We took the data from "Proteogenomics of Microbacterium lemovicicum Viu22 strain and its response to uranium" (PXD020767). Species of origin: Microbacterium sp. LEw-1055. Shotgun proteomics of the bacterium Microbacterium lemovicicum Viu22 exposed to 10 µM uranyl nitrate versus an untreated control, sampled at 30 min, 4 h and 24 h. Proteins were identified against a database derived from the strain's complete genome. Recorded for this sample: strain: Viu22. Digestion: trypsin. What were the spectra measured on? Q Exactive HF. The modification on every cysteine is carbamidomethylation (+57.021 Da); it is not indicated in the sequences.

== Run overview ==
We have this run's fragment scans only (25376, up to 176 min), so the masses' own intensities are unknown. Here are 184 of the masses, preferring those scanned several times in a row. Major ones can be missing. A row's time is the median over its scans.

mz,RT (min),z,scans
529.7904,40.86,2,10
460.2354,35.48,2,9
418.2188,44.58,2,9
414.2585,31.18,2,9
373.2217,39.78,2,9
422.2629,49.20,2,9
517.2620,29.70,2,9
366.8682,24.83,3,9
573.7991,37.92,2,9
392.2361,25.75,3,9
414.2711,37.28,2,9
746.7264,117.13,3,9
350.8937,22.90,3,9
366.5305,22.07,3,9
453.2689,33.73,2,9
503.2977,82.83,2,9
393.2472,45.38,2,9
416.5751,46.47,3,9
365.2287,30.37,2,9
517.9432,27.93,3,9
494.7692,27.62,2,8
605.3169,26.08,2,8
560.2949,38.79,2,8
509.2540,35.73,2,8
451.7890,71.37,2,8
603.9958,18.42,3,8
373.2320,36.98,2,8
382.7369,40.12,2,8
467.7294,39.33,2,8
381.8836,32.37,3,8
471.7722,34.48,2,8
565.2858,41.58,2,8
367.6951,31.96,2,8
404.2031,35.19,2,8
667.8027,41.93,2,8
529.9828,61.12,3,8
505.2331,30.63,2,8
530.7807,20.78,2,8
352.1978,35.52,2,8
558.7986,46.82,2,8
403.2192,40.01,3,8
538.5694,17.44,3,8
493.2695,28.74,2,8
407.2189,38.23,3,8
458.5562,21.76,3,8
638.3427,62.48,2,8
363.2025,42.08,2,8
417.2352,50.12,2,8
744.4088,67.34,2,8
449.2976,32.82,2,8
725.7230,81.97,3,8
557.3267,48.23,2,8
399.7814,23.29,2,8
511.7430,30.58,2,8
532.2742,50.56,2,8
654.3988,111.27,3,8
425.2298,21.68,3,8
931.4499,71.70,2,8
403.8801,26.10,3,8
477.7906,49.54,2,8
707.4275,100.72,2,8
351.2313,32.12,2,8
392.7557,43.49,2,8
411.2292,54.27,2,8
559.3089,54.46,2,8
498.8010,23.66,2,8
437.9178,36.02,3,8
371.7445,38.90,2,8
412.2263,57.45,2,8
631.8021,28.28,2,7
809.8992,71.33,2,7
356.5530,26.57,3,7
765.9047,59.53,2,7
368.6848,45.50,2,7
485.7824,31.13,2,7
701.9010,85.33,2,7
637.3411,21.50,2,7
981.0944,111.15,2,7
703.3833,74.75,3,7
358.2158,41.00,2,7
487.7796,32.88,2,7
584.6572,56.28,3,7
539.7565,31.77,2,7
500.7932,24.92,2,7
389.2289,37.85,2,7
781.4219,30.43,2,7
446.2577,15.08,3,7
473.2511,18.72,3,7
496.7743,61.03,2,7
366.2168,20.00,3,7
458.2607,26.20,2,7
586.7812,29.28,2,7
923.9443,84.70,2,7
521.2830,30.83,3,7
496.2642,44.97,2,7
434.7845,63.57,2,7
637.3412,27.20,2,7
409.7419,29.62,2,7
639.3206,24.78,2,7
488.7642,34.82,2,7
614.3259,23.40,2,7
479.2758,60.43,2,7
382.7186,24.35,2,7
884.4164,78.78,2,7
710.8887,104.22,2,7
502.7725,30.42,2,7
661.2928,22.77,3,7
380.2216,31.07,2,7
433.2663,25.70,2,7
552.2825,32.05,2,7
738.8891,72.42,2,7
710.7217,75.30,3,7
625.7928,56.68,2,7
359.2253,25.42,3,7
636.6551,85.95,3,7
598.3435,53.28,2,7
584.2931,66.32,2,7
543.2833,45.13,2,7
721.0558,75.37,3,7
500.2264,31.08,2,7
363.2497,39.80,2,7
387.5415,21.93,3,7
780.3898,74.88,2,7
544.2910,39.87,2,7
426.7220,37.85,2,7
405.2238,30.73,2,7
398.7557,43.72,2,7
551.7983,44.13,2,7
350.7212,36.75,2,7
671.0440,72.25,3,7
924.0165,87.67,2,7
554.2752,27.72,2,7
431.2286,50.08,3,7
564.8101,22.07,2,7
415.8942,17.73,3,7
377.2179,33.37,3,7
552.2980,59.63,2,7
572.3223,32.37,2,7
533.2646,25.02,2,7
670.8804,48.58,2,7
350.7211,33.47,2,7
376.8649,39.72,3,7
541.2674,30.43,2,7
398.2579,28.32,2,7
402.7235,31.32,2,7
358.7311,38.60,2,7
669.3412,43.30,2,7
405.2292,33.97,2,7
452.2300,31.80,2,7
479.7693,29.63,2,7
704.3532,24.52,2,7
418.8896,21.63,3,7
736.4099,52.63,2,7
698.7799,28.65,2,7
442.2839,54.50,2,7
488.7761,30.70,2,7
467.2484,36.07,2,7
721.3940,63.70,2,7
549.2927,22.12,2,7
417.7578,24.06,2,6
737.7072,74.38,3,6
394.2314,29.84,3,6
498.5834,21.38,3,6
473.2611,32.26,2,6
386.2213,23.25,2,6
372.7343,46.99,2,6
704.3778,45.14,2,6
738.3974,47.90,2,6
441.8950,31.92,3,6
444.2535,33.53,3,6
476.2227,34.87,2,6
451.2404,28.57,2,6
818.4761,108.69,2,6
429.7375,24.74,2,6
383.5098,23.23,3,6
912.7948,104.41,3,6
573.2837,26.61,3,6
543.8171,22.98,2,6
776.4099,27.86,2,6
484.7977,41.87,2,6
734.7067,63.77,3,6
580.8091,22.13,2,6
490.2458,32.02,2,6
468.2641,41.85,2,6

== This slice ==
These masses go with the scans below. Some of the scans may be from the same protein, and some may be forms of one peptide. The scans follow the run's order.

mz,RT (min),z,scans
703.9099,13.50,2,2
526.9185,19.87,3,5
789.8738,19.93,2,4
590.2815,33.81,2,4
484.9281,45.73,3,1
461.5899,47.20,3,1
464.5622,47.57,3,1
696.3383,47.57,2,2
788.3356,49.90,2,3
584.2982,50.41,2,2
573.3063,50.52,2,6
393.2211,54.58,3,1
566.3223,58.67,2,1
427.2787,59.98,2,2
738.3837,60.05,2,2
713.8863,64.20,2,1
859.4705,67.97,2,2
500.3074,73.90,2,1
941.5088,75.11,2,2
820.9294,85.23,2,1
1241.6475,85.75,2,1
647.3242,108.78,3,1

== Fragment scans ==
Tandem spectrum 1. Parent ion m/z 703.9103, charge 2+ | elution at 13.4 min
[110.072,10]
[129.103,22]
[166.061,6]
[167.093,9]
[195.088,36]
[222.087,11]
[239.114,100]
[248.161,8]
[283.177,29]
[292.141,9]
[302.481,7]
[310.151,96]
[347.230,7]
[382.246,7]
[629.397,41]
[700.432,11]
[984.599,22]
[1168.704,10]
Rank 1: THAIGQVAPGKVTK (prob. 0.99)
Peak identities: y2 at 248.161; y3 at 347.230; y6 at 629.397; y7 at 700.432; y10 at 984.599; y12 at 1168.704; b2 at 239.114; b3 at 310.151; y1-H2O at 129.103; b3-H2O at 292.141; int PGK at 283.177; int PGKV at 382.246; immonium H at 110.072

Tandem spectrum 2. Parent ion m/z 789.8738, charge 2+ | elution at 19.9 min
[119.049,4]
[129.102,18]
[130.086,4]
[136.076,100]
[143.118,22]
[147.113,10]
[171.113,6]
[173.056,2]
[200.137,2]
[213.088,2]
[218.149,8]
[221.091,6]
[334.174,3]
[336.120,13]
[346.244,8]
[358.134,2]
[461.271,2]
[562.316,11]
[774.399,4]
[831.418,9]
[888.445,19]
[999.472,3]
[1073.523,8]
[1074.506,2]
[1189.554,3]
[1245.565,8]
Rank 1: GLYGDGQGGPDTDKAK (prob. 0.99)
Peak identities: y1 at 147.113; y2 at 218.149; y3 at 346.244; y4 at 461.271; y5 at 562.316; y7 at 774.399; y8 at 831.418; y9 at 888.445; y11 at 1073.523; y13 at 1245.565; b2 at 171.113; b3 at 334.174; y1-H2O at 129.102; y1-NH3 at 130.086; y2-H2O at 200.137; y10-NH3 at 999.472; a2 at 143.118; int GD at 173.056; int PD at 213.088; int YG at 221.091; int YGD at 336.120; int GDGQ at 358.134; immonium Y at 136.076

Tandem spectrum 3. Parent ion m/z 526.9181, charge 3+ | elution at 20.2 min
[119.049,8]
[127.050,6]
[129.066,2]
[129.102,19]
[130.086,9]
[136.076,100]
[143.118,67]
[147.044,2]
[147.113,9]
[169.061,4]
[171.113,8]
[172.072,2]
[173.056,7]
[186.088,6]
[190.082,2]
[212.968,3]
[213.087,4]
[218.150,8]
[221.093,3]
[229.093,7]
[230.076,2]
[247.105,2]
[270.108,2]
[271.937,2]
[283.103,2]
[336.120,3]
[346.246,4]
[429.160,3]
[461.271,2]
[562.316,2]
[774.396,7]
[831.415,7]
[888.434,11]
Same neutral mass as scan 2, at another charge and at about the same time. Shared peaks include that scan's y1, y2, y3, y4, y5, y7, y8 and y9.
Rank 1: GLYGDGQGGPDTDKAK (prob. 0.99)
Peak identities: y1 at 147.113; y2 at 218.150; y3 at 346.246; y4 at 461.271; y5 at 562.316; y7 at 774.396; y8 at 831.415; y9 at 888.434; b2 at 171.113; y1-H2O at 129.102; y1-NH3 at 130.086; a2 at 143.118; int GD at 173.056; int GQ at 186.088; int PD at 213.087; int YG at 221.093; int GDG at 230.076; int GPD at 270.108; int YGD at 336.120; int PDTD at 429.160; immonium Y at 136.076

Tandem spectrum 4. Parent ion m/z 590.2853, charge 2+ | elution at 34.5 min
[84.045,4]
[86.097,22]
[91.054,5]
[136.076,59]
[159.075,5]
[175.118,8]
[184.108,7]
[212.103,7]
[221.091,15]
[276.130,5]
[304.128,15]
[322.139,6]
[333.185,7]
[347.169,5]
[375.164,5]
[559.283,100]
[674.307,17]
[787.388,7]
Rank 1: YGTAIDPESAR (prob. 0.99)
Peak identities: y1 at 175.118; y3 at 333.185; y5 at 559.283; y6 at 674.307; y7 at 787.388; b2 at 221.091; b3 at 322.139; b3-H2O at 304.128; b4-H2O at 375.164; int GT at 159.075; immonium E-H2O at 84.045; immonium L/I at 86.097; immonium Y at 136.076

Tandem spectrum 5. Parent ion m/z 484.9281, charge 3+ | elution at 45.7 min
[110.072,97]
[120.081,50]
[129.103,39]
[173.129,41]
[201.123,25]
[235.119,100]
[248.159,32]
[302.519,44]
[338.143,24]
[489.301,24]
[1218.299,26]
Rank 1: IDPHSTEALIQTK (prob. 0.60)
Peak identities: y2 at 248.159; y4 at 489.301; y1-H2O at 129.103; a2 at 201.123; immonium H at 110.072

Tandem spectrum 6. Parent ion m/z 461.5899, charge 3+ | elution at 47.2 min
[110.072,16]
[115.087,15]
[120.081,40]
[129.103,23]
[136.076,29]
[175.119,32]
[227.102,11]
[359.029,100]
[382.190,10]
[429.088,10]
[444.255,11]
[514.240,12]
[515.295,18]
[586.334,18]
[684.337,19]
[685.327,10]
Rank 1: HYVNLGIAAATPR (prob. 0.99)
Peak identities: y1 at 175.119; y4 at 444.255; y5 at 515.295; y6 at 586.334; b4 at 514.240; b6 at 684.337; b3-H2O at 382.190; immonium H at 110.072; immonium Y at 136.076

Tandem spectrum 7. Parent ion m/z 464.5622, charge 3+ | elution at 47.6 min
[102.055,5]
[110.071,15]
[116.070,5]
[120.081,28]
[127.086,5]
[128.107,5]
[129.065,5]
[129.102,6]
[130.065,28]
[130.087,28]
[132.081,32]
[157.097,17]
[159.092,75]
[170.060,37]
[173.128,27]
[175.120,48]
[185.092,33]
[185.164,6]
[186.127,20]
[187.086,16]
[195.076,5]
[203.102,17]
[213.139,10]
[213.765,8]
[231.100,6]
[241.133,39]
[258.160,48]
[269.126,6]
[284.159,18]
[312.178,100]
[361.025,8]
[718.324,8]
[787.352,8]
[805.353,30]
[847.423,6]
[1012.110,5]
Rank 1: WVTTVSGSFDHR (prob. 0.90)
Peak identities: y1 at 175.120; y2 at 312.178; y6 at 718.324; y7 at 805.353; y7-H2O at 787.352; a2 at 258.160; int TT-H2O at 185.092; int TT at 203.102; immonium H at 110.071; immonium F at 120.081; immonium W at 159.092

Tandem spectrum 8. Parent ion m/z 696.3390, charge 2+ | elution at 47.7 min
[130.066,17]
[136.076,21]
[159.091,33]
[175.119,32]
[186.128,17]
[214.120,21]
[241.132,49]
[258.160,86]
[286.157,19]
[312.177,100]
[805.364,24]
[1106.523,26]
Same neutral mass as scan 7, in a different charge state and at about the same time. The peaks in common include that scan's y1, y2 and y7.
Rank 1: WVTTVSGSFDHR (prob. 0.90)
Peak identities: y1 at 175.119; y2 at 312.177; y7 at 805.364; y10 at 1106.523; b2 at 286.157; a2 at 258.160; immonium W at 159.091

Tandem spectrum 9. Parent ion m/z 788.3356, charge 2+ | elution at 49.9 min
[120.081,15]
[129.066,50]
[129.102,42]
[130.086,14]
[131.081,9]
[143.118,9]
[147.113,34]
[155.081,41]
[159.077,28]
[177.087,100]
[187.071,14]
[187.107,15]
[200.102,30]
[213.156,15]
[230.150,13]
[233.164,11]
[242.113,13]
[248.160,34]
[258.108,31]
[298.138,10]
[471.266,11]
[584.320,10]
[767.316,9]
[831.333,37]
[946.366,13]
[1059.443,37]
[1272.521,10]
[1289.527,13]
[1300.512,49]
Rank 1: AGASTELDTSSEEVSA and a sodium ion in place of a proton (+21.982 Da), position not fixed by the fragments (prob. 0.90)
Peak identities: y2 at 177.087; y8 at 831.333; y9 at 946.366; y10 at 1059.443; y12 at 1289.527; b2 at 129.066; b3 at 200.102; b13 at 1300.512; y2-H2O at 159.077; a13 at 1272.521; int VS at 187.107

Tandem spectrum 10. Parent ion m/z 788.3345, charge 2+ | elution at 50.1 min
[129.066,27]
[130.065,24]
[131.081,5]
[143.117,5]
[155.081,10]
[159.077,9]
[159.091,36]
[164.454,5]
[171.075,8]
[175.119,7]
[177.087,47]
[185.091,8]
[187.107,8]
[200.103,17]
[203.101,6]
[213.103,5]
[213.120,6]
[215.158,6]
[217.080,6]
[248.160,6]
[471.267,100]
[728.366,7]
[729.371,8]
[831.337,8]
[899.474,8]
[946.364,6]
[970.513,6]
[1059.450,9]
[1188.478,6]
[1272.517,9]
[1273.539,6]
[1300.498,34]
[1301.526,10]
The same precursor as scan 9 and at about the same time. The peaks in common include scan 9's b2, b3, b13, y2, y8, y9 and y10.
Rank 1: AGASTELDTSSEEVSA with a sodium ion in place of a proton (+21.982 Da); the site is not settled (prob. 0.90)
Peak identities: y2 at 177.087; y8 at 831.337; y9 at 946.364; y10 at 1059.450; y11 at 1188.478; b2 at 129.066; b3 at 200.103; b13 at 1300.498; y2-H2O at 159.077; a13 at 1272.517

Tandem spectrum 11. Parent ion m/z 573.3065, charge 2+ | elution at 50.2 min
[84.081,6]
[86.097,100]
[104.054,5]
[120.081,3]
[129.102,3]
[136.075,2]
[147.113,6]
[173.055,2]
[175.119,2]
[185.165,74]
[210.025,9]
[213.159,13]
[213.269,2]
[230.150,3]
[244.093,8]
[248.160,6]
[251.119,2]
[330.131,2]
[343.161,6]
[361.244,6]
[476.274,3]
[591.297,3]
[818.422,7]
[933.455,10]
Rank 1: VIDGAVDDLTK (prob. 0.99)
Peak identities: y1 at 147.113; y2 at 248.160; y3 at 361.244; y4 at 476.274; y5 at 591.297; y8 at 818.422; y9 at 933.455; b2 at 213.159; y1-H2O at 129.102; y2-H2O at 230.150; a2 at 185.165; int DG at 173.055; int DGA at 244.093; int VDD at 330.131; int DGAV at 343.161; immonium K-NH3 at 84.081; immonium L/I at 86.097

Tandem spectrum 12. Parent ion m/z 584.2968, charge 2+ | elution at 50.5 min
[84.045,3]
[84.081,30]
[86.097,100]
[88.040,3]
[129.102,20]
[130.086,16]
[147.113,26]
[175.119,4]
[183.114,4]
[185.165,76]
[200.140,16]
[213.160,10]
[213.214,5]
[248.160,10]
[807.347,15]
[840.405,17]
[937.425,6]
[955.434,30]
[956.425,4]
Against scan 11, the neutral mass is about 21.98 Da heavier. Shared peaks include that scan's b2, y1 and y2. Moved by the same mass: that scan's y8 to 840.405, y9 to 955.434.
Rank 1: VIDGAVDDLTK, carrying a sodium ion in place of a proton (+21.982 Da) at an undetermined site (prob. 0.90)
Peak identities: y1 at 147.113; y2 at 248.160; y8 at 840.405; y9 at 955.434; b2 at 213.160; b8 at 807.347; y1-H2O at 129.102; y1-NH3 at 130.086; y9-H2O at 937.425; a2 at 185.165; immonium K-NH3 at 84.081; immonium L/I at 86.097; immonium D at 88.040

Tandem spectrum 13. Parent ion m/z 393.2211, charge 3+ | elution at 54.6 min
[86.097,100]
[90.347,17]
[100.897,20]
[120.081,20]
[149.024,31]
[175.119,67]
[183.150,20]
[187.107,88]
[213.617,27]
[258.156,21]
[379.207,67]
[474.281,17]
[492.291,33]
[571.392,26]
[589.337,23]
Rank 1: RTPFSPIGFR (prob. 0.99)
Peak identities: y1 at 175.119; y3 at 379.207; y4 at 492.291; b2 at 258.156; y4-H2O at 474.281; immonium L/I at 86.097; immonium F at 120.081

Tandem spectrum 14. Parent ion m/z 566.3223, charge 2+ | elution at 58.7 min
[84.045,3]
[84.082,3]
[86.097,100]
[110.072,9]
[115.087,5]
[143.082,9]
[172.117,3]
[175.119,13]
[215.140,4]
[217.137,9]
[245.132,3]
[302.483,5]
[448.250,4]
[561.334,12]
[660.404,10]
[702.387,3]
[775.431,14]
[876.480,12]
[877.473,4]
Rank 1: AAITDVITTAR (prob. 0.99)
Peak identities: y1 at 175.119; y4 at 448.250; y5 at 561.334; y6 at 660.404; y7 at 775.431; y8 at 876.480; b2 at 143.082; a2 at 115.087; int IT at 215.140; immonium L/I at 86.097

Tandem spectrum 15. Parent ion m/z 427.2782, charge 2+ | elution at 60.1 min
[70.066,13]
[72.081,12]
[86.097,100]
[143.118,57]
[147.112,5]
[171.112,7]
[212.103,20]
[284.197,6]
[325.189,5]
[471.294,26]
Rank 1: GLLVPNIK (prob. 0.98)
Peak identities: y1 at 147.112; y4 at 471.294; b2 at 171.112; b3 at 284.197; a2 at 143.118; int PN at 212.103; int PNI at 325.189; immonium P at 70.066; immonium V at 72.081; immonium L/I at 86.097

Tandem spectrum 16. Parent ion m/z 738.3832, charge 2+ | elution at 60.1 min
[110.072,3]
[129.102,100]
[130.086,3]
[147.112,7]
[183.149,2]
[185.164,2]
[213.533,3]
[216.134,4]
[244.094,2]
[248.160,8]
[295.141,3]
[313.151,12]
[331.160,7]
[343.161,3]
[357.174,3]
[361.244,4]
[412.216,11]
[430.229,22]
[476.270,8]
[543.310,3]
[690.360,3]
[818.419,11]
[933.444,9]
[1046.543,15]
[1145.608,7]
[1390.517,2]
Against scan 11, the neutral mass is about 330.15 Da heavier. Shared peaks include scan 11's y1, y2, y3, y4, y8 and y9. Shifted by that mass: that scan's b2 to 543.310 (b5 here).
Rank 1: DSKVIDGAVDDLTK (prob. 0.99)
Peak identities: y1 at 147.112; y2 at 248.160; y3 at 361.244; y4 at 476.270; y6 at 690.360; y8 at 818.419; y9 at 933.444; y10 at 1046.543; y11 at 1145.608; b3 at 331.160; b4 at 430.229; b5 at 543.310; y1-H2O at 129.102; y1-NH3 at 130.086; b3-H2O at 313.151; b4-H2O at 412.216; int SK at 216.134; int DGA at 244.094; int DGAV at 343.161; int IDGA at 357.174

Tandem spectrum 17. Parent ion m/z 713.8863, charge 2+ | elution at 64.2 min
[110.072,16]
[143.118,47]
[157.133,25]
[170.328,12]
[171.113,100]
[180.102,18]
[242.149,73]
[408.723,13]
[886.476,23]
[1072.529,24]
Rank 1: VAAIADGAREGGLNL (prob. 0.90)
Peak identities: y9 at 886.476; y11 at 1072.529; b2 at 171.113; b3 at 242.149; a2 at 143.118

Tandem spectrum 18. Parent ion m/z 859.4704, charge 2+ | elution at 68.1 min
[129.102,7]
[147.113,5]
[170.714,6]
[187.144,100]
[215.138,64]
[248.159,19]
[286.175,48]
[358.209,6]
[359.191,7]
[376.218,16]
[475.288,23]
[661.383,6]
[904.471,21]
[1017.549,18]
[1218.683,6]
Rank 1: TLAAGSSILDQSVVQTK (prob. 0.99)
Peak identities: y1 at 147.113; y2 at 248.159; y3 at 376.218; y4 at 475.288; y6 at 661.383; y8 at 904.471; y9 at 1017.549; b2 at 215.138; b3 at 286.175; y1-H2O at 129.102; y3-H2O at 358.209; y3-NH3 at 359.191; a2 at 187.144

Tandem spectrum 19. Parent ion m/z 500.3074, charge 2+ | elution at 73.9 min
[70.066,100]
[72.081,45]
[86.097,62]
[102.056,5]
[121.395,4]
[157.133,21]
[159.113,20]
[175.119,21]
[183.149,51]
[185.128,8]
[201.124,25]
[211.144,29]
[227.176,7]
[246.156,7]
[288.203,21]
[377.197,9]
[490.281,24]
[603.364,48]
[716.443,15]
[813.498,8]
Rank 1: VSPLLIMAR (prob. 0.90)
Peak identities: y1 at 175.119; y2 at 246.156; y3 at 377.197; y4 at 490.281; y5 at 603.364; y6 at 716.443; y7 at 813.498; a2 at 159.113; int PL-CO at 183.149; int PL at 211.144; int LL at 227.176; immonium P at 70.066; immonium V at 72.081; immonium L/I at 86.097

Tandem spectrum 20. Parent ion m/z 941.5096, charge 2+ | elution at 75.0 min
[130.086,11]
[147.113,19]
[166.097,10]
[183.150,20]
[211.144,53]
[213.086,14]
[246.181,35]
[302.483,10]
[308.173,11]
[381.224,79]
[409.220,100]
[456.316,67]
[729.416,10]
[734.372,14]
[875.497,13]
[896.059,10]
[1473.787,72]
Rank 1: TGIHPDITTAFGNTPLVK (prob. 0.90)
Peak identities: y1 at 147.113; y2 at 246.181; y4 at 456.316; y8 at 875.497; y14 at 1473.787; b4 at 409.220; b7 at 734.372; y1-NH3 at 130.086; a4 at 381.224; int PL-CO at 183.150; int PL at 211.144; int PD at 213.086; int GIH at 308.173

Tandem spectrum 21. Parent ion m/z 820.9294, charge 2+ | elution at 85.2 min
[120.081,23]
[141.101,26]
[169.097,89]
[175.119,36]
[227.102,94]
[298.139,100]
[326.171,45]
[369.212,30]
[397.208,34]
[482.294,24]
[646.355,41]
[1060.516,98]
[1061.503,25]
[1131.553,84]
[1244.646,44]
Rank 1: APEVLAGIEDASALER (prob. 0.90)
Peak identities: y1 at 175.119; y6 at 646.355; y10 at 1060.516; y11 at 1131.553; y12 at 1244.646; b2 at 169.097; b3 at 298.139; b4 at 397.208; a2 at 141.101; a4 at 369.212; int PE at 227.102; int PEV at 326.171

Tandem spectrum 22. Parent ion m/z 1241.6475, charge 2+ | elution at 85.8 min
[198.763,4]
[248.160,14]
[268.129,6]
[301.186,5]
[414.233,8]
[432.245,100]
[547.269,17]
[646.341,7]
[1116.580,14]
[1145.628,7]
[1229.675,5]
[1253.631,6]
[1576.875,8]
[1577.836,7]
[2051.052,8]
Rank 1: TGGIETFEAPIHISNVAVVDPSTK (prob. 0.90)
Peak identities: y2 at 248.160; y4 at 432.245; y5 at 547.269; y6 at 646.341; y11 at 1116.580; y12 at 1229.675; y15 at 1576.875; b12 at 1253.631; b20 at 2051.052; y4-H2O at 414.233

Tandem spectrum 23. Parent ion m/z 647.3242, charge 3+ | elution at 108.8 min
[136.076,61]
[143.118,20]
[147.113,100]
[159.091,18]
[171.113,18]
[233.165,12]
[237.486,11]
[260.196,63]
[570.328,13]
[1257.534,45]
Rank 1: LGGDDWDQRLVDYFIK (prob. 0.90)
Peak identities: y1 at 147.113; y2 at 260.196; y4 at 570.328; b2 at 171.113; a2 at 143.118; immonium Y at 136.076; immonium W at 159.091

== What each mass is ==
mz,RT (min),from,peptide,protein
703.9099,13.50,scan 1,THAIGQVAPGKVTK,-
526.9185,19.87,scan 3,GLYGDGQGGPDTDKAK,-
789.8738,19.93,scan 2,GLYGDGQGGPDTDKAK,-
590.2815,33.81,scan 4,YGTAIDPESAR,-
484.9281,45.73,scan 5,IDPHSTEALIQTK (uncertain),-
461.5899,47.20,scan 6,HYVNLGIAAATPR,Dihydrolipoamide acetyltransferase component of pyruvate dehydrogenase complex (A0A147F0Z0)
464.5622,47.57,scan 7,WVTTVSGSFDHR,Dihydrolipoamide acetyltransferase component of pyruvate dehydrogenase complex (A0A147F0Z0)
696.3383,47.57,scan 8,WVTTVSGSFDHR,Dihydrolipoamide acetyltransferase component of pyruvate dehydrogenase complex (A0A147F0Z0)
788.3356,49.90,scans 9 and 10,AGASTELDTSSEEVSA + a sodium ion in place of a proton (+21.982 Da) (site open),-
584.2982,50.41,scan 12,"VIDGAVDDLTK and a sodium ion in place of a proton (+21.982 Da), position not fixed by the fragments",a variant or close relative of rplE
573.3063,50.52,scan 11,VIDGAVDDLTK,a variant or close relative of rplE
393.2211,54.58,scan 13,RTPFSPIGFR,-
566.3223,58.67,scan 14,AAITDVITTAR,-
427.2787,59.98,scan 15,GLLVPNIK,Dihydrolipoamide acetyltransferase component of pyruvate dehydrogenase complex (A0A147F0Z0)
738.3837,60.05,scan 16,DSKVIDGAVDDLTK,a variant or close relative of rplE
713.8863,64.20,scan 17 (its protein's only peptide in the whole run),VAAIADGAREGGLNL,rplR (rests on one peptide)
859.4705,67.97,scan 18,TLAAGSSILDQSVVQTK,-
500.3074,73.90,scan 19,VSPLLIMAR,a variant or close relative of Dihydrolipoamide acetyltransferase component of pyruvate dehydrogenase complex (A0A147F0Z0)
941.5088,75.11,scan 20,TGIHPDITTAFGNTPLVK,-
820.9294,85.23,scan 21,APEVLAGIEDASALER,-
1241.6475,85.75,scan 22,TGGIETFEAPIHISNVAVVDPSTK,-
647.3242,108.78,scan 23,LGGDDWDQRLVDYFIK,-

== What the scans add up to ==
- Scans 6, 7, 8, 15 and 19: 4 peptides of Dihydrolipoamide acetyltransferase component of pyruvate dehydrogenase complex (NS220_01815, A0A147F0Z0, Microbacterium testaceum) or of its close relatives.
- Scans 11, 12 and 16: 2 peptides of 50S ribosomal protein L5 (rplE, A0ACD4B3S2, Microbacterium maritypicum) or of its close relatives.